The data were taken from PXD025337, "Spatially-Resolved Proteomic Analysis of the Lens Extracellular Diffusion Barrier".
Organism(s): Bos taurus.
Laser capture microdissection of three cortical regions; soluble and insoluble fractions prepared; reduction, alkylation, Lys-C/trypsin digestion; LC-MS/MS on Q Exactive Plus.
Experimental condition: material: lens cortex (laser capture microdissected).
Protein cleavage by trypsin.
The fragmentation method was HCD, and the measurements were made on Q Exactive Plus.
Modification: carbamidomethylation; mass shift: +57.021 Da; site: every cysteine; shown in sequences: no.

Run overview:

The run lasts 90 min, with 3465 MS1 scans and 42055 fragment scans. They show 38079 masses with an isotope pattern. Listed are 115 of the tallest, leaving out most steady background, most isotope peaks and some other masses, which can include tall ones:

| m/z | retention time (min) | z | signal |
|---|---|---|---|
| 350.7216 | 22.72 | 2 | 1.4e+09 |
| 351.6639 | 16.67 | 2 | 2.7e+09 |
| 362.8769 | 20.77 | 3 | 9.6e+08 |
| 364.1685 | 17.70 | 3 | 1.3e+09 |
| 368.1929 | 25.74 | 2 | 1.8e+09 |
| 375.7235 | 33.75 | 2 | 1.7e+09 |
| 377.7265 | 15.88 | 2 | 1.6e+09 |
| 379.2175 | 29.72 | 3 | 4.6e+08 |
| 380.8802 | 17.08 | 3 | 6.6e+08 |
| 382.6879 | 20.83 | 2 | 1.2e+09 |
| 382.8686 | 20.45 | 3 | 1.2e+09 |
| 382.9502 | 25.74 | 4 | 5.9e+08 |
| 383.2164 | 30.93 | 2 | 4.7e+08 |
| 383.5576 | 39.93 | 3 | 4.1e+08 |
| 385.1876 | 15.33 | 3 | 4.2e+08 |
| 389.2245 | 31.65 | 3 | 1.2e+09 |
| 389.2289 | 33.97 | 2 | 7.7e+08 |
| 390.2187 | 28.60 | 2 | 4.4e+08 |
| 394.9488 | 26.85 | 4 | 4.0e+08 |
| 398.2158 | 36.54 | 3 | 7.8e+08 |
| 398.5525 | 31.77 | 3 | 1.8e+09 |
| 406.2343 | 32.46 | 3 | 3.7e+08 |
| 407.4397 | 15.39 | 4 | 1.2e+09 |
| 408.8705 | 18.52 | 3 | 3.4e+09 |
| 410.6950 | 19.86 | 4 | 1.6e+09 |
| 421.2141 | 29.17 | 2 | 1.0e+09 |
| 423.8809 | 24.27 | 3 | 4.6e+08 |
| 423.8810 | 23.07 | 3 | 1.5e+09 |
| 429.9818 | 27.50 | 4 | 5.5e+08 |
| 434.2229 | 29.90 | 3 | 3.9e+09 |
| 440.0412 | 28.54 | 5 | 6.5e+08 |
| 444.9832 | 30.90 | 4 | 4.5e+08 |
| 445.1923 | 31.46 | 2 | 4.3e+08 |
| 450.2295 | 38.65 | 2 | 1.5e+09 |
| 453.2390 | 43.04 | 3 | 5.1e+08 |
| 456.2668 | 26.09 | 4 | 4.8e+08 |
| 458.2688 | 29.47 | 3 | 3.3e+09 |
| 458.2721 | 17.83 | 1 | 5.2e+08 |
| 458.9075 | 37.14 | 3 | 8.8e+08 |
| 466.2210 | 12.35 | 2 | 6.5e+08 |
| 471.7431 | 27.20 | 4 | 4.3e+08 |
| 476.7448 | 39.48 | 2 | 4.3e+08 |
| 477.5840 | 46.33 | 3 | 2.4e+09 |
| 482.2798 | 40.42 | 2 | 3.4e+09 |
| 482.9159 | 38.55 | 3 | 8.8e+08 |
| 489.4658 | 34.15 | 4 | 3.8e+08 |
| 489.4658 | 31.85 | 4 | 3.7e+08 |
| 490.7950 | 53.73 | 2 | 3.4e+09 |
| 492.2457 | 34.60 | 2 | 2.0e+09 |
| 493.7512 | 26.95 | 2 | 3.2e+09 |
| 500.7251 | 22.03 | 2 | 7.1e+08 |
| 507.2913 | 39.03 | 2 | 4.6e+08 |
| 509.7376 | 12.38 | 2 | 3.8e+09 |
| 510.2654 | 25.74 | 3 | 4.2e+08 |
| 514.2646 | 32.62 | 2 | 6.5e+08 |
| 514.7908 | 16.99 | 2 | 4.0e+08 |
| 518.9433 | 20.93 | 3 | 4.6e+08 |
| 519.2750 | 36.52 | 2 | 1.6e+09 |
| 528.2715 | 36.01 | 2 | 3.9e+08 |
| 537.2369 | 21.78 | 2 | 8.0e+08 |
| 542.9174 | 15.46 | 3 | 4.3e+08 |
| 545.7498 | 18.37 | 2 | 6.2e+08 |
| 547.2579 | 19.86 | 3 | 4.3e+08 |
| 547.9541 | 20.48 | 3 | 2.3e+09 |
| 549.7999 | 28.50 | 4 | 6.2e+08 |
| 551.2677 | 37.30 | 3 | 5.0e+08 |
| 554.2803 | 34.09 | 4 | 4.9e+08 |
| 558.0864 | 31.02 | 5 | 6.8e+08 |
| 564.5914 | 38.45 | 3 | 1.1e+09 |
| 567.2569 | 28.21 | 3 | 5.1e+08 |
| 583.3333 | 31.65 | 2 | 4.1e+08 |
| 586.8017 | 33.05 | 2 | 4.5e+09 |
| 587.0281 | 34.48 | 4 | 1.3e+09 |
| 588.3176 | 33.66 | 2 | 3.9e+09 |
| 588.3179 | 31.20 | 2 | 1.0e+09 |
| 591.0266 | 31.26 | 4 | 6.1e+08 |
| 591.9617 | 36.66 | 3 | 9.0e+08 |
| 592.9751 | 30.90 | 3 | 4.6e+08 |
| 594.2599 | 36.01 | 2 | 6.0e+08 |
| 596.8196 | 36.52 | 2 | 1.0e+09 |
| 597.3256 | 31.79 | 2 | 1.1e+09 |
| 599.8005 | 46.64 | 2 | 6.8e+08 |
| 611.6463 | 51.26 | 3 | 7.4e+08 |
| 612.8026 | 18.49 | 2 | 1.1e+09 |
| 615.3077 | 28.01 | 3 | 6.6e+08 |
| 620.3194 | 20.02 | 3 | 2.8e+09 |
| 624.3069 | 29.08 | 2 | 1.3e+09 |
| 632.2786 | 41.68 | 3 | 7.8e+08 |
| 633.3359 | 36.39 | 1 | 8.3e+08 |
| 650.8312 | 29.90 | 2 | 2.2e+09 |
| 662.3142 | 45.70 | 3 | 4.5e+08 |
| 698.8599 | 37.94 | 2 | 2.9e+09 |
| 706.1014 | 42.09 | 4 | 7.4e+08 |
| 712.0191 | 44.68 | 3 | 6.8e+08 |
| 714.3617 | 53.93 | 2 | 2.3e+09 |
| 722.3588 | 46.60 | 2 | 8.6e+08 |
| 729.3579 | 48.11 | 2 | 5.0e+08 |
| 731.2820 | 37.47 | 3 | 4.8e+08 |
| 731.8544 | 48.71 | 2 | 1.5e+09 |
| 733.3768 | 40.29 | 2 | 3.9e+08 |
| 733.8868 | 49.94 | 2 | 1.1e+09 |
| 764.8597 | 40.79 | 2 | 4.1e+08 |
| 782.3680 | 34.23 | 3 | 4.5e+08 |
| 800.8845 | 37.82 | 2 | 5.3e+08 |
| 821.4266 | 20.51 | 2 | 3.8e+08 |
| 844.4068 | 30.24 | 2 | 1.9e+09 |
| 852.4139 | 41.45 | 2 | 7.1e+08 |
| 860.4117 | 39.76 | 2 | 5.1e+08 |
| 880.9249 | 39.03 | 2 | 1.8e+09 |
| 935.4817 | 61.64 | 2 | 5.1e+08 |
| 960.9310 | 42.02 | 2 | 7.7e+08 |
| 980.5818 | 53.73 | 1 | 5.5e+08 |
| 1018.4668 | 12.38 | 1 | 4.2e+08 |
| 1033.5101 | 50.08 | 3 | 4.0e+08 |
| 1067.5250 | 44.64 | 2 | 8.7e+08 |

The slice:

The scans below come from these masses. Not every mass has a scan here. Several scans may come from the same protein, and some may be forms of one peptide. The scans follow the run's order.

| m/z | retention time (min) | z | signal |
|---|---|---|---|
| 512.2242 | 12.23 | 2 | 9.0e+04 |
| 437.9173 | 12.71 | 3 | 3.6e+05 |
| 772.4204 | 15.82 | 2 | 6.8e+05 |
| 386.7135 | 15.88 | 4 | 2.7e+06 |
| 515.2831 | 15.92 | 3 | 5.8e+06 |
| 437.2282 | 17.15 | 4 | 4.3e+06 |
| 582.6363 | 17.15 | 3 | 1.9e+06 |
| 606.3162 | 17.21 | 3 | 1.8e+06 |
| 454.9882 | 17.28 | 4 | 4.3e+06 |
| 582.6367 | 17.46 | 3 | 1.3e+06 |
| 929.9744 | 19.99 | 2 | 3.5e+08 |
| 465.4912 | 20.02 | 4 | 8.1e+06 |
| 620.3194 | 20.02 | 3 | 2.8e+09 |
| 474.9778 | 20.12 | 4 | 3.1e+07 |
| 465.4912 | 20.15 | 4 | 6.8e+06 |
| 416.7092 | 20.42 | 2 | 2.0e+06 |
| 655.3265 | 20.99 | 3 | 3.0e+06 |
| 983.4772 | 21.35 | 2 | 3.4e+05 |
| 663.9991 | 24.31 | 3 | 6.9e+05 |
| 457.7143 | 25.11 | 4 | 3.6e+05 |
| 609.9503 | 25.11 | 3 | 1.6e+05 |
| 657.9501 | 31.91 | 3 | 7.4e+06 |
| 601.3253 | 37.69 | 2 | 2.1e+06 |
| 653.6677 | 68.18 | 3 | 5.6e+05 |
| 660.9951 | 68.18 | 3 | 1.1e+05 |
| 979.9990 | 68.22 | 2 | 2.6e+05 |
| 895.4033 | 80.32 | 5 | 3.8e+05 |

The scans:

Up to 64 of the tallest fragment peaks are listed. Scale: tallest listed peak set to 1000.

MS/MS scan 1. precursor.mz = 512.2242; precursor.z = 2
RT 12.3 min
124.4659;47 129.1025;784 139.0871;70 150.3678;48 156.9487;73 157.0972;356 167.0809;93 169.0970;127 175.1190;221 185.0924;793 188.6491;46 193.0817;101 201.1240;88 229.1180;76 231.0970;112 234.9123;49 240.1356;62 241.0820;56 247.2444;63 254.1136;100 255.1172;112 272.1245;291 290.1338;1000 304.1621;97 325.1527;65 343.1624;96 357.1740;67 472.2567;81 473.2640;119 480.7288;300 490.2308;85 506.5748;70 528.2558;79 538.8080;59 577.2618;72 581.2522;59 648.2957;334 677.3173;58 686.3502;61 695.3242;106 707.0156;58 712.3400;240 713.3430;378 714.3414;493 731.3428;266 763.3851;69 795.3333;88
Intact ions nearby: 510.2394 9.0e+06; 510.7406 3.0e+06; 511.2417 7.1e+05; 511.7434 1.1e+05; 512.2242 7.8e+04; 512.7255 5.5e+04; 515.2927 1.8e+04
Proposed peptide: VEM[+15.9949]ASGEER, probability 0.90
Assignments: y1+ = 175.12 | a2+ = 201.12 | b2+ = 229.12 | y2+ = 304.16 | y4+ = 490.23 | y5+ = 577.26 | y6+ = 648.30 | y7+ = 795.33

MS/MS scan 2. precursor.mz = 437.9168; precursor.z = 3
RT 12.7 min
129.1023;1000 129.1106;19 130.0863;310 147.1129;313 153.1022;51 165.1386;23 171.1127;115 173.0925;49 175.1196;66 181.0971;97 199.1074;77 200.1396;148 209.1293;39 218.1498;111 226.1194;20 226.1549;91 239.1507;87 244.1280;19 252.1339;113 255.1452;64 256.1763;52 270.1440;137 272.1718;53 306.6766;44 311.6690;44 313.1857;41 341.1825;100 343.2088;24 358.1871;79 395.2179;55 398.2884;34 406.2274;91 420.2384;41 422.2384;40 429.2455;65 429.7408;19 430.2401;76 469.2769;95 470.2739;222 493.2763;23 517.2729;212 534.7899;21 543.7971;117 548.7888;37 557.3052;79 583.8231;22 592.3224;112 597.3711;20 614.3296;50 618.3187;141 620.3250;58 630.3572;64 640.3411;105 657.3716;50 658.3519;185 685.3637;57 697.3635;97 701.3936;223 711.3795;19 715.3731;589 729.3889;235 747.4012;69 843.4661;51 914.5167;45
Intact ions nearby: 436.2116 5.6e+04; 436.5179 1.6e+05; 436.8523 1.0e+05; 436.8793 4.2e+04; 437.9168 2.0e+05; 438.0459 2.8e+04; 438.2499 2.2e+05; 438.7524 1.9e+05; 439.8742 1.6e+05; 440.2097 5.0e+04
Proposed peptide: KPTAAKPTSSAPR, probability 0.99
Assignments: y1+ = 175.12 | b2-NH3+ = 209.13 | TAA-H2O internal = 226.12 | b2+ = 226.15 | TAA internal = 244.13 | PTA-H2O internal = 252.13 | y2-NH3+ = 255.15 | PTA internal = 270.14 | y2+ = 272.17 | PTAA internal = 341.18 | y3+ = 343.21 | y7++ = 358.19 | y12+++ = 395.22 | y8++ = 422.24 | y4+ = 430.24 | b5+ = 469.28 | y10++ = 493.28 | y5+ = 517.27 | y11-H2O++ = 534.79 | y11++ = 543.80 | y12++ = 592.32 | b6+ = 597.37 | y6+ = 618.32 | y7-H2O+ = 697.36 | y7+ = 715.37 | y8+ = 843.47

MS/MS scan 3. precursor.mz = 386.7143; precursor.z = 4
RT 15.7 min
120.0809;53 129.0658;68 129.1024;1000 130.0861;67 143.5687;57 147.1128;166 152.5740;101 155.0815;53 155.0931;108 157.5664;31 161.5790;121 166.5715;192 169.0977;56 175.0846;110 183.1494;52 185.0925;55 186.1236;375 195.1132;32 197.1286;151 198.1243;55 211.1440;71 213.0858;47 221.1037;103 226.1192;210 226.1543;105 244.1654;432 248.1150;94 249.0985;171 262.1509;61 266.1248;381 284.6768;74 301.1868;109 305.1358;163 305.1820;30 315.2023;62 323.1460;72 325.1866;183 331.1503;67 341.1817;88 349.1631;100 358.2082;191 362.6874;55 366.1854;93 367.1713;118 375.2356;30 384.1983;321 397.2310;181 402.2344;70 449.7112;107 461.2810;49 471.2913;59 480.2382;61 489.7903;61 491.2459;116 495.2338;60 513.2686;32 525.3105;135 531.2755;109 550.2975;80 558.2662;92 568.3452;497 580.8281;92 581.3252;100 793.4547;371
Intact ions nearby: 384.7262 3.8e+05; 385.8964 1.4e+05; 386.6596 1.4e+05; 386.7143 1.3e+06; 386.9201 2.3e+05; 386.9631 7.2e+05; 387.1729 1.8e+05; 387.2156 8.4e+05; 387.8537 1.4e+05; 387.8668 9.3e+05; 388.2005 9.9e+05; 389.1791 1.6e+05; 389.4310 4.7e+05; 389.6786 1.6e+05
Proposed peptide: HQTQAGKPQPLNPK, probability 0.99
Assignments: AG internal = 129.07 | y1-H2O+ = 129.10 | y1-NH3+ = 130.09 | y1+ = 147.11 | b3-H2O++ = 175.08 | PL-CO internal = 183.15 | GK internal = 186.12 | PQ-CO internal = 198.12 | PL internal = 211.14 | PQ internal = 226.12 | y2-H2O+ = 226.15 | y2+ = 244.17 | b4++ = 248.12 | b2-NH3+ = 249.10 | b2+ = 266.12 | y5++ = 284.68 | PLN internal = 325.19 | y3-NH3+ = 341.18 | b3-H2O+ = 349.16 | y3+ = 358.21 | b3+ = 367.17 | y7++ = 397.23 | y8++ = 461.28 | y4+ = 471.29 | b9-NH3++ = 480.24 | y9++ = 489.79 | b4+ = 495.23 | y10++ = 525.31 | PQPLN internal = 550.30 | y5+ = 568.35 | y11-NH3++ = 580.83 | y11-NH3++ iso1 = 581.33 | y7+ = 793.45

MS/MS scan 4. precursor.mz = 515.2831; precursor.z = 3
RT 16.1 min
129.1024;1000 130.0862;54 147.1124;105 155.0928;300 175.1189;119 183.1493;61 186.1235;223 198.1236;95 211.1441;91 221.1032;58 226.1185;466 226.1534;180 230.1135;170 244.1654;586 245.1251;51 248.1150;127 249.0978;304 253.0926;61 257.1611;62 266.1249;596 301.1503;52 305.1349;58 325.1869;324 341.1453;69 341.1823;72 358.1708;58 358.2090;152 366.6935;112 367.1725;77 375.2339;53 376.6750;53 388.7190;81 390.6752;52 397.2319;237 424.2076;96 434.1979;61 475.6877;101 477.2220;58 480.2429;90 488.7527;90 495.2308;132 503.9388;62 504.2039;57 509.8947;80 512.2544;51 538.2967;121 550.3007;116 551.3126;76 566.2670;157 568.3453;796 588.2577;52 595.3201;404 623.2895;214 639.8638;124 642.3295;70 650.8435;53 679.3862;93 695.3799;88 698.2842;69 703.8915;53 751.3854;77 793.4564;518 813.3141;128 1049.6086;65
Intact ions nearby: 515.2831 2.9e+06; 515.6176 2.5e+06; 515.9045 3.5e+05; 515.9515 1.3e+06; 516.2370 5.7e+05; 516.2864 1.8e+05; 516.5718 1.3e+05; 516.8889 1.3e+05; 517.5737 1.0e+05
Same neutral mass as scan 3, in a different charge state and at about the same time. The peaks in common include scan 3's b3+, b4+, y1+, y2+, y3+, y5+, y7+ and y7++.
Proposed peptide: HQTQAGKPQPLNPK, probability 0.99
Assignments: y1-H2O+ = 129.10 | y1-NH3+ = 130.09 | y1+ = 147.11 | PL-CO internal = 183.15 | GK internal = 186.12 | PQ-CO internal = 198.12 | PL internal = 211.14 | PQ internal = 226.12 | y2-H2O+ = 226.15 | QT internal = 230.11 | y2+ = 244.17 | b2-NH3+ = 249.10 | AGK internal = 257.16 | b2+ = 266.12 | TQA internal = 301.15 | PLN internal = 325.19 | y3-NH3+ = 341.18 | QTQ internal = 358.17 | y3+ = 358.21 | b3+ = 367.17 | y7-NH3++ = 388.72 | y7++ = 397.23 | b4-H2O+ = 477.22 | b9-NH3++ = 480.24 | b9++ = 488.75 | b4+ = 495.23 | PQPLN internal = 550.30 | b5+ = 566.27 | y5+ = 568.35 | b6+ = 623.29 | y12++ = 639.86 | b12-NH3++ = 642.33 | b12++ = 650.84 | y13-NH3++ = 695.38 | y13++ = 703.89 | b7+ = 751.39 | y7+ = 793.46 | y10+ = 1049.61

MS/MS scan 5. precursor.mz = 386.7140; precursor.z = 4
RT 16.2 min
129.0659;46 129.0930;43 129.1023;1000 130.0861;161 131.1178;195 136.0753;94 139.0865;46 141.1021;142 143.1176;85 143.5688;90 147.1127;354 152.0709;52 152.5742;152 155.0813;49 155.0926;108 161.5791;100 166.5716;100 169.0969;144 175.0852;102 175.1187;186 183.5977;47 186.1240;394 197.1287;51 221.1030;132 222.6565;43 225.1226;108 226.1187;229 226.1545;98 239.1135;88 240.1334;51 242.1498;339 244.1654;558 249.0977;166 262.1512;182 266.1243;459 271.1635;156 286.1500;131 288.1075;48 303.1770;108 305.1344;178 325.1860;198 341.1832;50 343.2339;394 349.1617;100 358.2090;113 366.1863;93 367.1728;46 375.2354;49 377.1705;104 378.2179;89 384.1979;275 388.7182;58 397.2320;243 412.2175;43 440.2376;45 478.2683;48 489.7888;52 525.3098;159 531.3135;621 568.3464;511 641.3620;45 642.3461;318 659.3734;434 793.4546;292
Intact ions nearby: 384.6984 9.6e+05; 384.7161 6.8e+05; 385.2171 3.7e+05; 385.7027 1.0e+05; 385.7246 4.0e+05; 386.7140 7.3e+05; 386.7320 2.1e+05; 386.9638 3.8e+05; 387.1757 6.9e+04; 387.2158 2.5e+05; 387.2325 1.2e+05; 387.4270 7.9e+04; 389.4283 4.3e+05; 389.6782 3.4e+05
The same neutral mass as scan 4, at another charge and at about the same time. Recurring here: scan 4's b2+, b3+, y1+, y2+, y3+, y5+, y7+ and y7++.
Proposed peptide: HQTQAGKPQPLNPK, probability 0.99
Assignments: y1-H2O+ = 129.10 | y1-NH3+ = 130.09 | y1+ = 147.11 | b3-H2O++ = 175.09 | y2-H2O+ = 226.15 | b4-H2O++ = 239.11 | y2+ = 244.17 | b2-NH3+ = 249.10 | b2+ = 266.12 | PLN internal = 325.19 | y3-NH3+ = 341.18 | b3-H2O+ = 349.16 | y3+ = 358.21 | b3+ = 367.17 | y7-NH3++ = 388.72 | y7++ = 397.23 | y9++ = 489.79 | y10++ = 525.31 | y5+ = 568.35 | y7+ = 793.45

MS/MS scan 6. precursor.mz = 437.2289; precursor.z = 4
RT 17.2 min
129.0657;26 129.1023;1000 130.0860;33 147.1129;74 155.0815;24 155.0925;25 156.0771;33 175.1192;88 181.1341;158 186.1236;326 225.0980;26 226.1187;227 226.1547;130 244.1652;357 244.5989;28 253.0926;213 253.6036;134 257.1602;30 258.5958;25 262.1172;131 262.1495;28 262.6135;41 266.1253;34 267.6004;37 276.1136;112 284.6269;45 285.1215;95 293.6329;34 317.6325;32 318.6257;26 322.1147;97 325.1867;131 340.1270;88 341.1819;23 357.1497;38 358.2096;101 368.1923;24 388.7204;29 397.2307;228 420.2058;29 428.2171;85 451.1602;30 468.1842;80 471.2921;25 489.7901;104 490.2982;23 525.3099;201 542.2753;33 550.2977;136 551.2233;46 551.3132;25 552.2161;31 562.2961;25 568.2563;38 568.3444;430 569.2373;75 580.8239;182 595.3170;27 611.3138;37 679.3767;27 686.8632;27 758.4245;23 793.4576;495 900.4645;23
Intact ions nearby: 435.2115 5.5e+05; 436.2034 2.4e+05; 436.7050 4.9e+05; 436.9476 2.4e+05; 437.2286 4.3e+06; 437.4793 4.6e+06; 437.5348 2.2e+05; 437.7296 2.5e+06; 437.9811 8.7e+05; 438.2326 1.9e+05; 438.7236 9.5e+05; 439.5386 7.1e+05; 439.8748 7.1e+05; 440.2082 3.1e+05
Compared with scan 3, the neutral mass is about 202.06 Da heavier. Recurring here: that scan's y2+, y3+, y4+, y5+, y7+, y7++, y9++ and y10++. Shifted by that mass: that scan's b2+ to 468.18 (b4+ here), b3+ to 569.24 (b5+ here).
Proposed peptide: SDHQTQAGKPQPLNPK, probability 0.99
Assignments: AG internal = 129.07 | y1-H2O+ = 129.10 | y1-NH3+ = 130.09 | y1+ = 147.11 | GK internal = 186.12 | DH-CO internal = 225.10 | PQ internal = 226.12 | y2-H2O+ = 226.15 | y2+ = 244.17 | DH internal = 253.09 | AGK internal = 257.16 | HQ internal = 266.13 | b5-H2O++ = 276.11 | b5++ = 285.12 | b3-H2O+ = 322.11 | PLN internal = 325.19 | b3+ = 340.13 | y3-NH3+ = 341.18 | y3+ = 358.21 | y7-NH3++ = 388.72 | y7++ = 397.23 | b4-NH3+ = 451.16 | b4+ = 468.18 | y4+ = 471.29 | y9++ = 489.79 | y10++ = 525.31 | PQPLN internal = 550.30 | b5-H2O+ = 551.22 | y5-NH3+ = 551.31 | y5+ = 568.34 | b5+ = 569.24 | y11-NH3++ = 580.82 | y6-NH3+ = 679.38 | y7+ = 793.46

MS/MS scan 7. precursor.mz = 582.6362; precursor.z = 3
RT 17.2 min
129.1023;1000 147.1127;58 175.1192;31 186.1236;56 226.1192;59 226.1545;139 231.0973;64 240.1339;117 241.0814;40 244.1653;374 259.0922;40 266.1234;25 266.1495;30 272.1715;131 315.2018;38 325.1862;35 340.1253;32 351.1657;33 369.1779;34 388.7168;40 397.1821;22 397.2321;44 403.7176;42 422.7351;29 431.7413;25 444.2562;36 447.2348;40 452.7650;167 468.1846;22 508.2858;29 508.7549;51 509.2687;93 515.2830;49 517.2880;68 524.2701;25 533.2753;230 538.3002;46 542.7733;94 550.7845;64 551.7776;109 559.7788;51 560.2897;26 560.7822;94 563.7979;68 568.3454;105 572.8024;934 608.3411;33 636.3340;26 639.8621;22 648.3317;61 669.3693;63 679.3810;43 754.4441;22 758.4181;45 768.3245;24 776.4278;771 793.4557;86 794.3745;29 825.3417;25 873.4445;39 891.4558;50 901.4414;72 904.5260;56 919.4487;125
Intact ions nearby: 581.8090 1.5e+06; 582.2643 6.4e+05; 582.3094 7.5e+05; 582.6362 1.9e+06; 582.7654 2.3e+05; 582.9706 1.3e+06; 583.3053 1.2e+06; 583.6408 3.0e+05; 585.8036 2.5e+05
Same neutral mass as scan 6, at another charge and at about the same time. Shared peaks include scan 6's b3+, b4+, y1+, y2+, y5+, y7+ and y7++.
Proposed peptide: SDHQTQAGKPQPLNPK, probability 0.99
Assignments: y1-H2O+ = 129.10 | y1+ = 147.11 | y2-H2O+ = 226.15 | y2+ = 244.17 | PLN internal = 325.19 | b3+ = 340.13 | y7-NH3++ = 388.72 | y7++ = 397.23 | y8-NH3++ = 452.77 | b4+ = 468.18 | y14+++ = 515.28 | y5+ = 568.35 | y12++ = 639.86 | y6-NH3+ = 679.38 | b7+ = 768.32 | y7-NH3+ = 776.43 | y7+ = 793.46 | b8+ = 825.34 | precursor++ = 873.44 | y8-NH3+ = 904.53

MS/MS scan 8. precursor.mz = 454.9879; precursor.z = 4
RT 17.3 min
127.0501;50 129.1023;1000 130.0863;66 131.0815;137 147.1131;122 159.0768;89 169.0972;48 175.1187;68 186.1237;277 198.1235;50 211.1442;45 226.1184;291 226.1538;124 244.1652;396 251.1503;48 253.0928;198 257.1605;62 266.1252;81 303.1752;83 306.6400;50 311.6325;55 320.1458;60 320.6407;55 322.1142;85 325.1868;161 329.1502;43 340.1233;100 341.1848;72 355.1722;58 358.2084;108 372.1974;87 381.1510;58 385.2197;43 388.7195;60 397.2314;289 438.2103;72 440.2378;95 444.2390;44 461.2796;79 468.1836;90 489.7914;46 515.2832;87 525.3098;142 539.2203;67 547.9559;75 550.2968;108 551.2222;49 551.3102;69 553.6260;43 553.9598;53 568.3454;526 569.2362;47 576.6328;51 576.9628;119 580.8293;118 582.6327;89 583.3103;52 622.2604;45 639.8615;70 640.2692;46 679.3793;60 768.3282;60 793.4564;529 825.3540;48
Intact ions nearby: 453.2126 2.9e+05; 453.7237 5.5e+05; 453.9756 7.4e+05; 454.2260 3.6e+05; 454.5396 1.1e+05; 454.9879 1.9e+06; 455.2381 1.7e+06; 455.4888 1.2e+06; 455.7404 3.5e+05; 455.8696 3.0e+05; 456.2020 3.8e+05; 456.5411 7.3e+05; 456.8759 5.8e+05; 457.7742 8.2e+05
Compared with scan 7, this peptide measures about 71.04 Da heavier. Shared peaks include that scan's y1+, y2+, y5+, y7+, y7++, y12++ and y14+++. Shifted by that mass: scan 7's b4+ to 539.22 (b5+ here).
Proposed peptide: ASDHQTQAGKPQPLNPK, probability 0.99
Assignments: y1-H2O+ = 129.10 | y1-NH3+ = 130.09 | a2+ = 131.08 | y1+ = 147.11 | b2+ = 159.08 | GK internal = 186.12 | PQ-CO internal = 198.12 | PL internal = 211.14 | PQ internal = 226.12 | y2-H2O+ = 226.15 | y2+ = 244.17 | DH internal = 253.09 | AGK internal = 257.16 | HQ internal = 266.13 | b6-H2O++ = 311.63 | b6++ = 320.64 | SDH-H2O internal = 322.11 | PLN internal = 325.19 | SDH internal = 340.12 | y3-NH3+ = 341.18 | y3+ = 358.21 | DHQ internal = 381.15 | QAGK internal = 385.22 | y7-NH3++ = 388.72 | y7++ = 397.23 | y8++ = 461.28 | SDHQ internal = 468.18 | y9++ = 489.79 | y14+++ = 515.28 | y10++ = 525.31 | b5+ = 539.22 | PQPLN internal = 550.30 | y15+++ = 553.63 | y15+++ iso1 = 553.96 | y5+ = 568.35 | y11-NH3++ = 580.83 | y16+++ = 582.63 | b6-H2O+ = 622.26 | y12++ = 639.86 | b6+ = 640.27 | y6-NH3+ = 679.38 | b7+ = 768.33 | y7+ = 793.46

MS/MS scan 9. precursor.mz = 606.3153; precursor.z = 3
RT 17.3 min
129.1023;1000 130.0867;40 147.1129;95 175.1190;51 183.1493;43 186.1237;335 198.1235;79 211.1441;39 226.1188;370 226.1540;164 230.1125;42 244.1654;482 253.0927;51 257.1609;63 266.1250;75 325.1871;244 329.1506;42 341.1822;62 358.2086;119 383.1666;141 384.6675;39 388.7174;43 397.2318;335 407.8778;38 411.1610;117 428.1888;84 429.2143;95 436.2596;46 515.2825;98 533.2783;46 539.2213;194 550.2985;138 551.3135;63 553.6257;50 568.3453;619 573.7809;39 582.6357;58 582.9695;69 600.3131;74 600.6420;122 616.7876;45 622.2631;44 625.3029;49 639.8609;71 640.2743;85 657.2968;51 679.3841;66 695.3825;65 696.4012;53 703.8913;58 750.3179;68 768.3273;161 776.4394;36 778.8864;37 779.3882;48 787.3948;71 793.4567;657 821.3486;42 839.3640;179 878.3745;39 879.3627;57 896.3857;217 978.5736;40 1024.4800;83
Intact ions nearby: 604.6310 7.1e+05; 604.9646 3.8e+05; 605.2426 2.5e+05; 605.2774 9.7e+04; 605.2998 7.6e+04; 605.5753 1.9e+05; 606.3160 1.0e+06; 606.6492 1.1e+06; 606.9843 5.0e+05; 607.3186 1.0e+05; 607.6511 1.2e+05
Same neutral mass as scan 8, in a different charge state and at about the same time. Shared peaks include scan 8's y3+, y5+, y7+, y7++, y12++, y14+++, y15+++ and y16+++.
Proposed peptide: ASDHQTQAGKPQPLNPK, probability 0.99
Assignments: y1-H2O+ = 129.10 | y1-NH3+ = 130.09 | y1+ = 147.11 | PL-CO internal = 183.15 | GK internal = 186.12 | PQ-CO internal = 198.12 | PL internal = 211.14 | PQ internal = 226.12 | y2-H2O+ = 226.15 | QT internal = 230.11 | y2+ = 244.17 | DH internal = 253.09 | AGK internal = 257.16 | HQ internal = 266.13 | PLN internal = 325.19 | y3-NH3+ = 341.18 | y3+ = 358.21 | a4+ = 383.17 | b7++ = 384.67 | y7-NH3++ = 388.72 | y7++ = 397.23 | b4+ = 411.16 | y14+++ = 515.28 | b5+ = 539.22 | PQPLN internal = 550.30 | y5-NH3+ = 551.31 | y15+++ = 553.63 | y5+ = 568.35 | y16+++ = 582.64 | y16+++ iso1 = 582.97 | precursor-H2O+++ = 600.31 | precursor-NH3+++ = 600.64 | b12-NH3++ = 616.79 | b6-H2O+ = 622.26 | b12++ = 625.30 | y12++ = 639.86 | b6+ = 640.27 | y6-NH3+ = 679.38 | y13-NH3++ = 695.38 | y6+ = 696.40 | y13++ = 703.89 | b7-H2O+ = 750.32 | b7+ = 768.33 | b15++ = 787.39 | y7+ = 793.46 | b8-H2O+ = 821.35 | b8+ = 839.36 | b9-H2O+ = 878.37 | b9-NH3+ = 879.36 | b9+ = 896.39 | y9+ = 978.57 | b10+ = 1024.48

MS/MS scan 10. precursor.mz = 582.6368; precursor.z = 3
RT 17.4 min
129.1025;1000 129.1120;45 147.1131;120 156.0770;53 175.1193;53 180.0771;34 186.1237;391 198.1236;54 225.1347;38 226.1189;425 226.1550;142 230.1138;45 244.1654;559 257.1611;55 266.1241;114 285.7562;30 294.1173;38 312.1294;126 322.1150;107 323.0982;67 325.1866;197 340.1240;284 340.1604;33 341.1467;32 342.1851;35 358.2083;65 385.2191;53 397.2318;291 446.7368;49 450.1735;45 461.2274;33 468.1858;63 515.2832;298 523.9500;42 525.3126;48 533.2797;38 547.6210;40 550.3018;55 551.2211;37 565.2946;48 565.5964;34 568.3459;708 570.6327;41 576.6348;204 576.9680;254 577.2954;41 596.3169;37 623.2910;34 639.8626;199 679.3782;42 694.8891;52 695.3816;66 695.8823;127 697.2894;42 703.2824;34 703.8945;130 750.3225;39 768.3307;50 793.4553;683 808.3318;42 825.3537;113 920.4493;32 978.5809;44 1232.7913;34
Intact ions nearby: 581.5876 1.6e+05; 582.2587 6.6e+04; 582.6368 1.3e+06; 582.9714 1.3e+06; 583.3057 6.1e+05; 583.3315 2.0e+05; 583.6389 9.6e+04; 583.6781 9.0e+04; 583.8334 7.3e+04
The same precursor as scan 7 and at about the same time. Recurring here: that scan's b8+, y1+, y2+, y5+, y7+, y7++, y12++ and y14+++.
Proposed peptide: SDHQTQAGKPQPLNPK, probability 0.99
Assignments: y1-H2O+ = 129.10 | y1+ = 147.11 | GK internal = 186.12 | PQ-CO internal = 198.12 | PQ internal = 226.12 | y2-H2O+ = 226.16 | QT internal = 230.11 | y2+ = 244.17 | AGK internal = 257.16 | HQ internal = 266.12 | a3+ = 312.13 | b3-H2O+ = 322.12 | PLN internal = 325.19 | b3+ = 340.12 | y3+ = 358.21 | QAGK internal = 385.22 | y7++ = 397.23 | b4-H2O+ = 450.17 | b4+ = 468.19 | y14+++ = 515.28 | y10++ = 525.31 | PQPLN internal = 550.30 | b5-H2O+ = 551.22 | y5+ = 568.35 | precursor-H2O+++ = 576.63 | precursor-NH3+++ = 576.97 | y12++ = 639.86 | y6-NH3+ = 679.38 | y13-H2O++ = 694.89 | y13-NH3++ = 695.38 | b6+ = 697.29 | y13++ = 703.89 | b7-H2O+ = 750.32 | b7+ = 768.33 | y7+ = 793.46 | b8-NH3+ = 808.33 | b8+ = 825.35 | y9+ = 978.58

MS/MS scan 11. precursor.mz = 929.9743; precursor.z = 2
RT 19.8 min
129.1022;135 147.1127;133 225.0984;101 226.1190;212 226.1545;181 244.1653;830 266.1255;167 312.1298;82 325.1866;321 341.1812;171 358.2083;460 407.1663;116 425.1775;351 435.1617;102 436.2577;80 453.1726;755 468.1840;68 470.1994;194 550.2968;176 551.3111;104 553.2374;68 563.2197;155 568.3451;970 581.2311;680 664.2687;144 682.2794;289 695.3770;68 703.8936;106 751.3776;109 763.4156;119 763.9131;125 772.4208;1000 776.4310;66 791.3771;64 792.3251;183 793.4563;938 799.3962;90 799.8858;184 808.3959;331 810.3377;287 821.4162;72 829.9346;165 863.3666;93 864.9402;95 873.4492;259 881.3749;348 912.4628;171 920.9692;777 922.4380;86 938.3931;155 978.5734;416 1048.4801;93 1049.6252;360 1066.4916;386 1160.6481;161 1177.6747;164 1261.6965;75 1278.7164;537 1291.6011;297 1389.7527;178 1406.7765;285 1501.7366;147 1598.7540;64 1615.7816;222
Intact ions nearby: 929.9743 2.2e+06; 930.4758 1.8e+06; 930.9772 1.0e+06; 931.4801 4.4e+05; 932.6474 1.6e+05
Against scan 9, the neutral mass is about 42.01 Da heavier. Recurring here: that scan's y1+, y2+, y3+, y5+, y7+, y9+ and y13++. Shifted by that mass: that scan's b4+ to 453.17, b5+ to 581.23, b6+ to 682.28, b7+ to 810.34, b8+ to 881.37.
Proposed peptide: [+42.0106]-ASDHQTQAGKPQPLNPK, probability 0.99
Assignments: y1-H2O+ = 129.10 | y1+ = 147.11 | PQ internal = 226.12 | y2-H2O+ = 226.15 | y2+ = 244.17 | HQ internal = 266.13 | PLN internal = 325.19 | y3-NH3+ = 341.18 | y3+ = 358.21 | a4+ = 425.18 | b4-H2O+ = 435.16 | PQPL internal = 436.26 | b4+ = 453.17 | SDHQ internal = 468.18 | PQPLN internal = 550.30 | a5+ = 553.24 | b5-H2O+ = 563.22 | y5+ = 568.35 | b5+ = 581.23 | b6-H2O+ = 664.27 | b6+ = 682.28 | y13-NH3++ = 695.38 | y13++ = 703.89 | b14++ = 751.38 | y14-H2O++ = 763.42 | y14-NH3++ = 763.91 | y14++ = 772.42 | y7-NH3+ = 776.43 | b7-H2O+ = 792.33 | y7+ = 793.46 | b15-H2O++ = 799.40 | b15-NH3++ = 799.89 | b15++ = 808.40 | b7+ = 810.34 | y15-NH3++ = 821.42 | y15++ = 829.93 | b8-H2O+ = 863.37 | y16-NH3++ = 864.94 | y16++ = 873.45 | b8+ = 881.37 | precursor-H2O++ = 920.97 | b9+ = 938.39 | y9+ = 978.57 | b10-H2O+ = 1048.48 | b10+ = 1066.49 | y11-NH3+ = 1160.65 | y11+ = 1177.67 | y12-NH3+ = 1261.70 | y12+ = 1278.72 | b12+ = 1291.60 | y13-NH3+ = 1389.75 | y13+ = 1406.78 | b14+ = 1501.74 | b15-NH3+ = 1598.75 | b15+ = 1615.78

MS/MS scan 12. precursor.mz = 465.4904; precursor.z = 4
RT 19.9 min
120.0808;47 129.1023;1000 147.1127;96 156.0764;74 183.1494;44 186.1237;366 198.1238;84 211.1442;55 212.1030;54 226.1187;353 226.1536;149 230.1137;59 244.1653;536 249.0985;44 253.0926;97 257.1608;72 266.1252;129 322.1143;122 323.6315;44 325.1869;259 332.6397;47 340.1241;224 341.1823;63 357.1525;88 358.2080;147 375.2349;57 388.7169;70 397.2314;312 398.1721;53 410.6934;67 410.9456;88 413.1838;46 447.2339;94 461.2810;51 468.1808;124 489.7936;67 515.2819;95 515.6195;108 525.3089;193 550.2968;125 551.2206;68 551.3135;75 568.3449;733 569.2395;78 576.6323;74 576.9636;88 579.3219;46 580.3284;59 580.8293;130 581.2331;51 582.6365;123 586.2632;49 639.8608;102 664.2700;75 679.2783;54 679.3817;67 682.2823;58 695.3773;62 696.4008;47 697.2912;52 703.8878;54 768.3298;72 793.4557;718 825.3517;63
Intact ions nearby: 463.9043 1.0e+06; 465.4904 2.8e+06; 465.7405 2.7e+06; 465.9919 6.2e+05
The same neutral mass as scan 11, in a different charge state and at about the same time. Shared peaks include that scan's b5+, b6+, y1+, y2+, y3+, y5+, y7+ and y13++.
Proposed peptide: [+42.0106]-ASDHQTQAGKPQPLNPK, probability 0.99
Assignments: y1-H2O+ = 129.10 | y1+ = 147.11 | PL-CO internal = 183.15 | GK internal = 186.12 | PQ-CO internal = 198.12 | PL internal = 211.14 | NP internal = 212.10 | PQ internal = 226.12 | y2-H2O+ = 226.15 | QT internal = 230.11 | y2+ = 244.17 | DH internal = 253.09 | AGK internal = 257.16 | HQ internal = 266.13 | SDH-H2O internal = 322.11 | PLN internal = 325.19 | b6-H2O++ = 332.64 | SDH internal = 340.12 | y3-NH3+ = 341.18 | y3+ = 358.21 | y7-NH3++ = 388.72 | y7++ = 397.23 | y8++ = 461.28 | SDHQ internal = 468.18 | y9++ = 489.79 | y14+++ = 515.28 | y14+++ iso1 = 515.62 | y10++ = 525.31 | PQPLN internal = 550.30 | y5-NH3+ = 551.31 | y5+ = 568.34 | y11-NH3++ = 580.83 | b5+ = 581.23 | y16+++ = 582.64 | y12++ = 639.86 | b6-H2O+ = 664.27 | y6-NH3+ = 679.38 | b6+ = 682.28 | y13-NH3++ = 695.38 | y6+ = 696.40 | y13++ = 703.89 | y7+ = 793.46

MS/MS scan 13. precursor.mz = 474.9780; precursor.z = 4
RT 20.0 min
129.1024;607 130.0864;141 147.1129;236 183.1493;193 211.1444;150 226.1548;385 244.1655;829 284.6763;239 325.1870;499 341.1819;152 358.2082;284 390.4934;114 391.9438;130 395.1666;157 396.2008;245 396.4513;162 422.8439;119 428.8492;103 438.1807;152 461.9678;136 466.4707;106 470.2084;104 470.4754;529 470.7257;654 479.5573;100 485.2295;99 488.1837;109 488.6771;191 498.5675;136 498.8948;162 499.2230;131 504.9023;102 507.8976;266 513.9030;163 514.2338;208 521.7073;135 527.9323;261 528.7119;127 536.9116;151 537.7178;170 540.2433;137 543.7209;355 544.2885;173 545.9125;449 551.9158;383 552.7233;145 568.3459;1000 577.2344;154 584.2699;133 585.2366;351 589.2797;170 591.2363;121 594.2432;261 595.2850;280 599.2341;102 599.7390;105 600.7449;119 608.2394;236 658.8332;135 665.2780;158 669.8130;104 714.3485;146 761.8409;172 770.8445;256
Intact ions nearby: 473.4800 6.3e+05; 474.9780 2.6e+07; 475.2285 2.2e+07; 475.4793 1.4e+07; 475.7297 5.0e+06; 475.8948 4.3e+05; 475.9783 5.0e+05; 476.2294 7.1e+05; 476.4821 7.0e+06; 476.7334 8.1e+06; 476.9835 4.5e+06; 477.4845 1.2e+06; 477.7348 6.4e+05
Proposed peptide: ASDHQT[+79.9663]QAGKPQPLNPK, probability 0.40 / AS[+79.9663]DHQTQAGKPQPLNPK, probability 0.15
Assignments for the leading candidate: y1-H2O+ = 129.10 | y1-NH3+ = 130.09 | y1+ = 147.11 | y2-H2O+ = 226.15 | y2+ = 244.17 | y5++ = 284.68 | PLN internal = 325.19 | y3-NH3+ = 341.18 | y3+ = 358.21 | precursor-H2O++++ = 470.48 | precursor-NH3++++ = 470.73 | b9++ = 488.68 | b14+++ = 513.90 | b14+++ iso1 = 514.23 | b10-H2O++ = 543.72 | b15+++ = 551.92 | b10++ = 552.72 | y5+ = 568.35 | b16+++ = 584.27 | b12++ = 665.28 | b14-NH3++ = 761.84

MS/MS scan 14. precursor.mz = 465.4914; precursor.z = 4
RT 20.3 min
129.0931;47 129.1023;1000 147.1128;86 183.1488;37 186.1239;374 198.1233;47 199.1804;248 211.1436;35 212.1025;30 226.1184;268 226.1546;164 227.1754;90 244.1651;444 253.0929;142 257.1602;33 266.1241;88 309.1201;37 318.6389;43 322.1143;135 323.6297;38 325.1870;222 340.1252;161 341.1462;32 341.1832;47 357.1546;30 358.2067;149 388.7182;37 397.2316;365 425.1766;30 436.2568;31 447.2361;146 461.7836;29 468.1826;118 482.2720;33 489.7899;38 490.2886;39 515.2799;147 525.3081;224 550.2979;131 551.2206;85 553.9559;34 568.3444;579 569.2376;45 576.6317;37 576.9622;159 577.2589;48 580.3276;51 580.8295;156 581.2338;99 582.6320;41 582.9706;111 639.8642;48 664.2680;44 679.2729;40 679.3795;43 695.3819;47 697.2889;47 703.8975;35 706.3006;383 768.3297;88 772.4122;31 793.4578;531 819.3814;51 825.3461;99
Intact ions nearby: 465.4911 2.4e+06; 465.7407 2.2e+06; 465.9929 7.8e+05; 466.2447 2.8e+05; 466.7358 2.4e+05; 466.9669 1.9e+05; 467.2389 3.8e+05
The same neutral mass as scan 11, at another charge. Shared peaks include scan 11's b5+, y1+, y2+, y3+, y5+, y7+, y13++ and y14++.
Proposed peptide: [+42.0106]-ASDHQTQAGKPQPLNPK, probability 0.99
Assignments: y1-H2O+ = 129.10 | y1+ = 147.11 | y2-H2O+ = 226.15 | y2+ = 244.17 | AGK internal = 257.16 | SDH-H2O internal = 322.11 | PLN internal = 325.19 | SDH internal = 340.13 | y3-NH3+ = 341.18 | y3+ = 358.21 | y7-NH3++ = 388.72 | y7++ = 397.23 | PQPL internal = 436.26 | SDHQ internal = 468.18 | y9++ = 489.79 | y9++ iso1 = 490.29 | y14+++ = 515.28 | y10++ = 525.31 | PQPLN internal = 550.30 | y5+ = 568.34 | y11-NH3++ = 580.83 | b5+ = 581.23 | y16+++ = 582.63 | y12++ = 639.86 | b6-H2O+ = 664.27 | y6-NH3+ = 679.38 | y13-NH3++ = 695.38 | y13++ = 703.90 | y14++ = 772.41 | y7+ = 793.46

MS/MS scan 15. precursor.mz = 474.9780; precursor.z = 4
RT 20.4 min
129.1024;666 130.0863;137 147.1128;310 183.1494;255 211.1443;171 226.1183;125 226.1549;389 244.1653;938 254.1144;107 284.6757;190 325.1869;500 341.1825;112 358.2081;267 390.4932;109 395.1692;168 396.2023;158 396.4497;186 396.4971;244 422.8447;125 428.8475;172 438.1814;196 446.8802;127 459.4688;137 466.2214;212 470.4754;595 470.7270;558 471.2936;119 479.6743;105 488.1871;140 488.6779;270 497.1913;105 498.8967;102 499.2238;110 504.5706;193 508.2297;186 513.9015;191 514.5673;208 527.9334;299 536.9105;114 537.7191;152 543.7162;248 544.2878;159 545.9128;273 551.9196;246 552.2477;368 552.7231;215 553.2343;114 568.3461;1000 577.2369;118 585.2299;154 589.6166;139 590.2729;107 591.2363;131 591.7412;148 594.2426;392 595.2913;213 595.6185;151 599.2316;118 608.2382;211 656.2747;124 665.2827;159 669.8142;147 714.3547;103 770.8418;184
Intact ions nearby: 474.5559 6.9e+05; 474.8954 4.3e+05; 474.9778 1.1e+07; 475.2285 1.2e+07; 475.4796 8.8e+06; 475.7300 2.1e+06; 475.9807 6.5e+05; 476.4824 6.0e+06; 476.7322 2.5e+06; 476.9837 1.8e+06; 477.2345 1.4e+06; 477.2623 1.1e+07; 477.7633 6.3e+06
Against scan 9, the neutral mass is about 79.96 Da heavier. The peaks in common include scan 9's y1+, y2+, y3+ and y5+. Shifted by that mass, divided by the ion's charge: that scan's b12++ to 665.28.
Proposed peptide: ASDHQT[+79.9663]QAGKPQPLNPK, probability 0.55 / AS[+79.9663]DHQTQAGKPQPLNPK, probability 0.25
Assignments for the leading candidate: y1-H2O+ = 129.10 | y1-NH3+ = 130.09 | y1+ = 147.11 | y2-H2O+ = 226.15 | y2+ = 244.17 | y5++ = 284.68 | PLN internal = 325.19 | y3-NH3+ = 341.18 | y3+ = 358.21 | precursor-H2O++++ = 470.48 | precursor-NH3++++ = 470.73 | y4+ = 471.29 | b9-H2O++ = 479.67 | b9++ = 488.68 | b14+++ = 513.90 | b10-H2O++ = 543.72 | b15+++ = 551.92 | b10++ = 552.72 | y5+ = 568.35 | b12-H2O++ = 656.27 | b12++ = 665.28

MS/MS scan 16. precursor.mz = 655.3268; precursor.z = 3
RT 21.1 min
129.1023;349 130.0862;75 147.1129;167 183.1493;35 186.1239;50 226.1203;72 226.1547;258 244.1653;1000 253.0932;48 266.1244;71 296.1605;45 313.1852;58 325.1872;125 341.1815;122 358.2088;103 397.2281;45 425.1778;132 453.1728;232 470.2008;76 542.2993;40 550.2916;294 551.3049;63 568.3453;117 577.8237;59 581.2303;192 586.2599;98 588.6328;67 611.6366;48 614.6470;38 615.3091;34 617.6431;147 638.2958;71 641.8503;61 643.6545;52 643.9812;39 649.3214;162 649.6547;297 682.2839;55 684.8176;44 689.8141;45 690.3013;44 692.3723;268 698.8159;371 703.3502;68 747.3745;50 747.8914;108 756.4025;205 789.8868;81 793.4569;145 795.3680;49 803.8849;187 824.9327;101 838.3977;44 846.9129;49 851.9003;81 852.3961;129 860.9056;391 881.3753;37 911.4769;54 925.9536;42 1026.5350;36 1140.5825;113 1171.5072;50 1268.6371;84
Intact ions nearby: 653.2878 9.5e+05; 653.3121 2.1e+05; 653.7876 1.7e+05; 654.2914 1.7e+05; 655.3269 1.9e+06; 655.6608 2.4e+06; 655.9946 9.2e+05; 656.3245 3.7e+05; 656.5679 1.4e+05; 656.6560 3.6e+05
Relative to scan 9, the neutral mass is about 147.03 Da heavier. The peaks in common include scan 9's y1+, y2+, y3+, y5+, y7+ and y7++. Shifted by that mass, divided by the ion's charge: scan 9's b10+ to 1171.51 (b11+ here), b12++ to 698.82 (b13++ here), b15++ to 860.91 (b16++ here).
Proposed peptide: M[+15.9949]ASDHQTQAGKPQPLNPK, probability 0.90
Assignments: y1-H2O+ = 129.10 | y1-NH3+ = 130.09 | y1+ = 147.11 | GK internal = 186.12 | PQ internal = 226.12 | y2-H2O+ = 226.15 | y2+ = 244.17 | DH internal = 253.09 | HQ internal = 266.12 | PLN internal = 325.19 | y3-NH3+ = 341.18 | y3+ = 358.21 | y7++ = 397.23 | y5+ = 568.35 | b11++ = 586.26 | precursor-H2O+++ = 649.32 | precursor-NH3+++ = 649.65 | b13-H2O++ = 689.81 | b13-NH3++ = 690.30 | b13++ = 698.82 | y7+ = 793.46 | b15-NH3++ = 795.37 | b15++ = 803.88 | b16-H2O++ = 851.90 | b16-NH3++ = 852.40 | b16++ = 860.91 | b11+ = 1171.51

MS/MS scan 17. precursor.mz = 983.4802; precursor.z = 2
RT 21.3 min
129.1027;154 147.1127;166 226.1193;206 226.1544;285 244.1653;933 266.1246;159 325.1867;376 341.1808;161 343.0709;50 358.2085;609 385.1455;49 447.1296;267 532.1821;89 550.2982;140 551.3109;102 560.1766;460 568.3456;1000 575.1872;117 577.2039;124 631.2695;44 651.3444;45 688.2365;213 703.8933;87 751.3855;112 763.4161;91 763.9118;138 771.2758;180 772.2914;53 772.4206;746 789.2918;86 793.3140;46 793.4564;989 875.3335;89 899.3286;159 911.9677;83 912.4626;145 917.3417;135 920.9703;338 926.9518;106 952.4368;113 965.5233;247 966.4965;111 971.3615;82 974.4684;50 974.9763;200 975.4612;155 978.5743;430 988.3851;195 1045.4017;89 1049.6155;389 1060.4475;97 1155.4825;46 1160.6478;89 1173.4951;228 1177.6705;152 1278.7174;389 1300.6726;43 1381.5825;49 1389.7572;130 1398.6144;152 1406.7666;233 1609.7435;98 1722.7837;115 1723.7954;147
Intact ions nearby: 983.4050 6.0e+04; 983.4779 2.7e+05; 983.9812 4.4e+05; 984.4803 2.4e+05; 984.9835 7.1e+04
Proposed peptide: M[+15.9949]ASDHQTQAGKPQPLNPK with an M+2 precursor, probability 0.85
Assignments: y1-H2O+ = 129.10 | y1+ = 147.11 | PQ internal = 226.12 | y2-H2O+ = 226.15 | y2+ = 244.17 | HQ internal = 266.12 | PLN internal = 325.19 | y3-NH3+ = 341.18 | y3+ = 358.21 | PQPLN internal = 550.30 | y5+ = 568.35 | y13++ = 703.89 | y14-H2O++ = 763.42 | y14-NH3++ = 763.91 | y14++ = 772.42 | y7+ = 793.46 | y9+ = 978.57 | y10+ = 1049.62 | y11-NH3+ = 1160.65 | y11+ = 1177.67 | y12+ = 1278.72 | y13-NH3+ = 1389.76 | y13+ = 1406.77

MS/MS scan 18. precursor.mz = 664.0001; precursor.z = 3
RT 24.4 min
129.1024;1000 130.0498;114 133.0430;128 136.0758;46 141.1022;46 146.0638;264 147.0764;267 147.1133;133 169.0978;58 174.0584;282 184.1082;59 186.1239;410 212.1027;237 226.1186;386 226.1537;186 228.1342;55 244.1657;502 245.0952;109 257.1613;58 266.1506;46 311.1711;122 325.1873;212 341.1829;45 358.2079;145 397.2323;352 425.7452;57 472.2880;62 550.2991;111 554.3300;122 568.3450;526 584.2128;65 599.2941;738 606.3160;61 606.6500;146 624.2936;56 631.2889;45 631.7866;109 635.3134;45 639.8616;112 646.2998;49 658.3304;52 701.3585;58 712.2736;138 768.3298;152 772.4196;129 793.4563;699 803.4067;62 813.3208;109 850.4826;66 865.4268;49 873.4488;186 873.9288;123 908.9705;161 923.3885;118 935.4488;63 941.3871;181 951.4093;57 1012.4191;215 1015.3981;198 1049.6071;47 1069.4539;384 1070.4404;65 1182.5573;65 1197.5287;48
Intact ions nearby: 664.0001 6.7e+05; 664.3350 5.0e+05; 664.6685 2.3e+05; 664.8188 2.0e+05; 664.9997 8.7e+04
Against scan 14, the neutral mass is about 131.04 Da heavier. Recurring here: that scan's y1+, y2+, y3+, y5+, y7+, y7++, y12++ and y14++. Moved by the same mass: scan 14's b5+ to 712.27 (b6+ here).
Proposed peptide: [+42.0106]-MASDHQTQAGKPQPLNPK, probability 0.98
Assignments: y1-H2O+ = 129.10 | a1+ = 146.06 | y1+ = 147.11 | b1+ = 174.06 | NP-CO internal = 184.11 | GK internal = 186.12 | NP internal = 212.10 | PQ internal = 226.12 | y2-H2O+ = 226.15 | LN internal = 228.13 | y2+ = 244.17 | b2+ = 245.10 | AGK internal = 257.16 | PLN internal = 325.19 | y3-NH3+ = 341.18 | y3+ = 358.21 | y7++ = 397.23 | PQPLN internal = 550.30 | y5+ = 568.35 | b5+ = 584.21 | y17+++ = 606.32 | y12++ = 639.86 | precursor-NH3+++ = 658.33 | b6+ = 712.27 | y14++ = 772.42 | y7+ = 793.46 | b7+ = 813.32 | y16++ = 873.45 | y17++ = 908.97 | b8+ = 941.39 | b9+ = 1012.42 | y10+ = 1049.61 | b11+ = 1197.53

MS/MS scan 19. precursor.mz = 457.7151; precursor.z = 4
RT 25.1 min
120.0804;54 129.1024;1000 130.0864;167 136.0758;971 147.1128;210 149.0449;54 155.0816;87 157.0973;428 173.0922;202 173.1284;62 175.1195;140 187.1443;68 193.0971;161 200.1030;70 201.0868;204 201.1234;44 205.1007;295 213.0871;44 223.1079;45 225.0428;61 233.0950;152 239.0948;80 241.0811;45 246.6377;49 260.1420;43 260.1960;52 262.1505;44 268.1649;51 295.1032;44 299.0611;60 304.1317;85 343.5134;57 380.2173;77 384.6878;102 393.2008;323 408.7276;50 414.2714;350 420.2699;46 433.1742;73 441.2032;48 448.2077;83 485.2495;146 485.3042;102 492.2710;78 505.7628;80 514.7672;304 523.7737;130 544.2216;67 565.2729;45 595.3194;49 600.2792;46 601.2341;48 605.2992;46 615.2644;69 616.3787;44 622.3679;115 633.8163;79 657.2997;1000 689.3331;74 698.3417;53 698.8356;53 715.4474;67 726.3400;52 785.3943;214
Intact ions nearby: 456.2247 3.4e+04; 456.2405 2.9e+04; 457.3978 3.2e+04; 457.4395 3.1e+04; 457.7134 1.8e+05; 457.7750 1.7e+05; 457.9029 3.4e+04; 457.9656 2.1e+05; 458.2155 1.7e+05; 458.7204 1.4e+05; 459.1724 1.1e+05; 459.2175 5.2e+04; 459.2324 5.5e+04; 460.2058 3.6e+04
Proposed peptide: TMAEEGYETGHHAPGLK, probability 0.99
Assignments: y1-H2O+ = 129.10 | y1-NH3+ = 130.09 | Y immonium = 136.08 | y1+ = 147.11 | a2+ = 205.10 | b2+ = 233.10 | y2+ = 260.20 | PGL internal = 268.16 | b3+ = 304.13 | y7++ = 380.22 | y8++ = 408.73 | y4+ = 414.27 | b4+ = 433.17 | y5+ = 485.30 | y10-H2O++ = 514.77 | y10++ = 523.77 | b6-H2O+ = 601.23 | y11++ = 605.30 | y6+ = 622.37 | y12++ = 633.82 | y13-H2O++ = 689.33 | y13++ = 698.34

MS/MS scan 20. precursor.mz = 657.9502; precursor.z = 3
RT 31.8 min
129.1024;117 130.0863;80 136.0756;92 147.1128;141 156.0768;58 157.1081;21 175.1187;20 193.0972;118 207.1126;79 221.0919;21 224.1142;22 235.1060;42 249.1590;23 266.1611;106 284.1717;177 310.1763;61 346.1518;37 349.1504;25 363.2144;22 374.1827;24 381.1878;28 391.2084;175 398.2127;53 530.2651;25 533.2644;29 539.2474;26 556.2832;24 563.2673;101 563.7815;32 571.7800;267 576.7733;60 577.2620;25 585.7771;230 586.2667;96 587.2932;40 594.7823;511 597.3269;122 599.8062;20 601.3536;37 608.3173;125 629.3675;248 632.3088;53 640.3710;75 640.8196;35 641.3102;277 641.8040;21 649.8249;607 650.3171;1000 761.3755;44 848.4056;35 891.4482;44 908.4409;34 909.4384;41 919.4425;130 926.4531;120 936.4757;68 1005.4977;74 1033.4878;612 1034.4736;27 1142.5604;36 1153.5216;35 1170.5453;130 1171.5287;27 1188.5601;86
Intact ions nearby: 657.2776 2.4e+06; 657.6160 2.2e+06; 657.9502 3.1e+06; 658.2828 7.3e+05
Proposed peptide: not identified

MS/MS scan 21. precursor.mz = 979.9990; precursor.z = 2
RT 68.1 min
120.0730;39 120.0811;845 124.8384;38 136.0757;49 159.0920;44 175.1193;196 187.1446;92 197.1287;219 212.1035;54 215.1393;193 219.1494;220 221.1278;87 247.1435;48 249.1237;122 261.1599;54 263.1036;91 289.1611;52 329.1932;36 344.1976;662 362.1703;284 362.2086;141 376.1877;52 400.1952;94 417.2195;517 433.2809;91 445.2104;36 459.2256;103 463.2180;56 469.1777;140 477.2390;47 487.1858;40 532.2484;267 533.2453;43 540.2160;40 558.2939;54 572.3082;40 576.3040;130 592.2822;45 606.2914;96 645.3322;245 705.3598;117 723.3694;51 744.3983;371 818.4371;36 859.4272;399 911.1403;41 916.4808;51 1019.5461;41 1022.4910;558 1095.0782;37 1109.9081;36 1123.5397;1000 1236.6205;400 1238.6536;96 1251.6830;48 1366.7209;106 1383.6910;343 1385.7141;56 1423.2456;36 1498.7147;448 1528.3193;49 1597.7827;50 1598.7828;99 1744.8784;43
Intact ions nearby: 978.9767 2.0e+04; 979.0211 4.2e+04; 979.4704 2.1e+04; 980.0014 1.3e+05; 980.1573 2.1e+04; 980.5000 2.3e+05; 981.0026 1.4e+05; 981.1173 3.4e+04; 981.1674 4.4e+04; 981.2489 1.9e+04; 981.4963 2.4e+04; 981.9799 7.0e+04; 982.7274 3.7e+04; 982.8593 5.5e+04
Proposed peptide: LTFVDFLTYDVLDQNR, probability 0.99
Assignments: F immonium = 120.08 | Y immonium = 136.08 | y1+ = 175.12 | a2+ = 187.14 | b2-H2O+ = 197.13 | b2+ = 215.14 | FV-CO internal = 219.15 | TF-CO internal = 221.13 | FV internal = 247.14 | TF internal = 249.12 | FL internal = 261.16 | DF internal = 263.10 | y2+ = 289.16 | b3-H2O+ = 344.20 | FVD internal = 362.17 | b3+ = 362.21 | DFL internal = 376.19 | y3-NH3+ = 400.20 | y3+ = 417.22 | TFVD internal = 463.22 | y4+ = 532.25 | b5-H2O+ = 558.29 | b5+ = 576.30 | y5+ = 645.33 | b6-H2O+ = 705.36 | b6+ = 723.37 | y6+ = 744.40 | b7-H2O+ = 818.44 | y7+ = 859.43 | y8+ = 1022.49 | y9+ = 1123.54 | y10+ = 1236.62 | y11+ = 1383.69 | y12+ = 1498.71 | y13+ = 1597.78

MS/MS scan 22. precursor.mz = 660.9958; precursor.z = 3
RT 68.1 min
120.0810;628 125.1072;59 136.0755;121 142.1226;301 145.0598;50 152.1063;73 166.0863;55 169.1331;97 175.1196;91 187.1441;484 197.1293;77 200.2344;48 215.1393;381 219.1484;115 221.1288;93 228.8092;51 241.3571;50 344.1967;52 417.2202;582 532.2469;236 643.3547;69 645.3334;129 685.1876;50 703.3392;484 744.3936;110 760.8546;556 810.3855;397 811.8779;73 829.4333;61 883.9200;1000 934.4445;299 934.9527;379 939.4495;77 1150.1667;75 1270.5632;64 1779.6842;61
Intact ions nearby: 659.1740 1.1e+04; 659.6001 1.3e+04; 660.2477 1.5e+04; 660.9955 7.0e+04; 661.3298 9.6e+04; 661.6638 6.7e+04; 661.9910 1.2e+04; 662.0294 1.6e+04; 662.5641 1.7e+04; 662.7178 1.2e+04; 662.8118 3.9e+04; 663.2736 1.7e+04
Against scan 21, this peptide measures about 21.98 Da heavier. The peaks in common include that scan's b2+, y1+, y3+, y4+, y5+ and y6+.
Proposed peptide: LTFVDFLTYDVLDQNR with a sodium ion in place of a proton (+21.982 Da); the site is not settled, probability 0.90
Assignments: F immonium = 120.08 | Y immonium = 136.08 | y1+ = 175.12 | a2+ = 187.14 | b2-H2O+ = 197.13 | b2+ = 215.14 | b3-H2O+ = 344.20 | y3+ = 417.22 | y4+ = 532.25 | y5+ = 645.33 | y11++ = 703.34 | y6+ = 744.39 | y12++ = 760.85 | y13++ = 810.39 | y14++ = 883.92 | y15++ = 934.44 | y15++ iso1 = 934.95

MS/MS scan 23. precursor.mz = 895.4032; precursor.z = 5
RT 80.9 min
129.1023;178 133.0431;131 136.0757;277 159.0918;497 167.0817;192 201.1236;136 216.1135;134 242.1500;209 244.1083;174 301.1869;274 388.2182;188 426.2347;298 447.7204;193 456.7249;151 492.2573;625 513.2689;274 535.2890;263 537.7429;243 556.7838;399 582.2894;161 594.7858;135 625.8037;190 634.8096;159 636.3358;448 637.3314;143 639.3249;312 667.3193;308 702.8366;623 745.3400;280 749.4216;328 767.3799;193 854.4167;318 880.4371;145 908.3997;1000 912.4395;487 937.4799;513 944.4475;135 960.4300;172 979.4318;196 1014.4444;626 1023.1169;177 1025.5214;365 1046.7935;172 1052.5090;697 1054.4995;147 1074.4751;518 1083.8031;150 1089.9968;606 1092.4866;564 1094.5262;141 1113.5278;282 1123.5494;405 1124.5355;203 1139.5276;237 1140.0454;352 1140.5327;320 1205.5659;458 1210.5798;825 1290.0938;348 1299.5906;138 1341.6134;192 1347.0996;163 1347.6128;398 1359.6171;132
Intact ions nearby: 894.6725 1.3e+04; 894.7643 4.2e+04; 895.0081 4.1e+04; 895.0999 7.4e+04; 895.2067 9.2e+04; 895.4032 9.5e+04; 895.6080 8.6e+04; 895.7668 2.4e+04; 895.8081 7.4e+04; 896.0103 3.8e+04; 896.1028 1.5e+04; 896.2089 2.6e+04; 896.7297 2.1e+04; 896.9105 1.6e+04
Proposed peptide: no confident match
Part of the spectrum fits: LPSNVDQSALSCSLSADGMLTFSGPK/3 at m/z 894.76, with y3+ = 301.19 | y4+ = 388.22 | y5+ = 535.29 | y6+ = 636.34 | y7+ = 749.42 | b9+ = 912.44 | y9+ = 937.48 | b10+ = 1025.52 | y10+ = 1052.51 | y11+ = 1123.55 | y12+ = 1210.58 | b13+ = 1359.62

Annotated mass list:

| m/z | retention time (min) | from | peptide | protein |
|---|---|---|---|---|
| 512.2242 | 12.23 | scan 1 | VEM[+15.9949]ASGEER | MAP4 |
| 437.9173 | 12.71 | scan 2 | KPTAAKPTSSAPR | MAP4 |
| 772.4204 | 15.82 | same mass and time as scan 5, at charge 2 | HQTQAGKPQPLNPK | CRYBB2 |
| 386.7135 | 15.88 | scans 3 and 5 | HQTQAGKPQPLNPK | CRYBB2 |
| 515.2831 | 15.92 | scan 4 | HQTQAGKPQPLNPK | CRYBB2 |
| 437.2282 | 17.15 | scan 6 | SDHQTQAGKPQPLNPK | CRYBB2 |
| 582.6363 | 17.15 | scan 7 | SDHQTQAGKPQPLNPK | CRYBB2 |
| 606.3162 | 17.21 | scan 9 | ASDHQTQAGKPQPLNPK | CRYBB2 |
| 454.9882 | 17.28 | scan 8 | ASDHQTQAGKPQPLNPK | CRYBB2 |
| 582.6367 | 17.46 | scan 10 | SDHQTQAGKPQPLNPK | CRYBB2 |
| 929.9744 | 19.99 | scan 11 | [+42.0106]-ASDHQTQAGKPQPLNPK | CRYBB2 |
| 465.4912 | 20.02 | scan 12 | [+42.0106]-ASDHQTQAGKPQPLNPK | CRYBB2 |
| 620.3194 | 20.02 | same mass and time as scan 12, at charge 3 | [+42.0106]-ASDHQTQAGKPQPLNPK | CRYBB2 |
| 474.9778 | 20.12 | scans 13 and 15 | ASDHQT[+79.9663]QAGKPQPLNPK (uncertain) | CRYBB2, if the peptide is right |
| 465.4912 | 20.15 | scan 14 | [+42.0106]-ASDHQTQAGKPQPLNPK | CRYBB2 |
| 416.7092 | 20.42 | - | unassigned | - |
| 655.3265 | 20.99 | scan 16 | M[+15.9949]ASDHQTQAGKPQPLNPK | CRYBB2 |
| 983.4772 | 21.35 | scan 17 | M[+15.9949]ASDHQTQAGKPQPLNPK with an M+2 precursor | CRYBB2 |
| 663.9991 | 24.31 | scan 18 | [+42.0106]-MASDHQTQAGKPQPLNPK | CRYBB2 |
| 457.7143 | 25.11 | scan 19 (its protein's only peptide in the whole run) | TMAEEGYETGHHAPGLK | LCTL (rests on one peptide) |
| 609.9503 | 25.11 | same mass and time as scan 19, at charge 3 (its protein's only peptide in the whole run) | TMAEEGYETGHHAPGLK | LCTL (rests on one peptide) |
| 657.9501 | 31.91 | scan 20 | unassigned | - |
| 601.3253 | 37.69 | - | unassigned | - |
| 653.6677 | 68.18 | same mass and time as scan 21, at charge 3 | LTFVDFLTYDVLDQNR | GSTM3 |
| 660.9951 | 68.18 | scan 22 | LTFVDFLTYDVLDQNR, carrying a sodium ion in place of a proton (+21.982 Da) at an undetermined site | GSTM3 |
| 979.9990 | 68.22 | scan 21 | LTFVDFLTYDVLDQNR | GSTM3 |
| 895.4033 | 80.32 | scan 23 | unassigned | - |

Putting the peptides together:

- Scans 1 and 2: 2 peptides of Microtubule-associated protein 4 (MAP4, P36225). These scans cover residues 227-235 and 853-865 of its 1072 residues.
- Scans 3, 4, 5, 6, 7, 8, 9, 10, 11, 12, 14, 16, 17 and 18: 4 peptides of Beta-crystallin B2 (CRYBB2, P02522). These scans cover residues 1-18 of its 205 residues. Scans 13 and 15 may belong here too.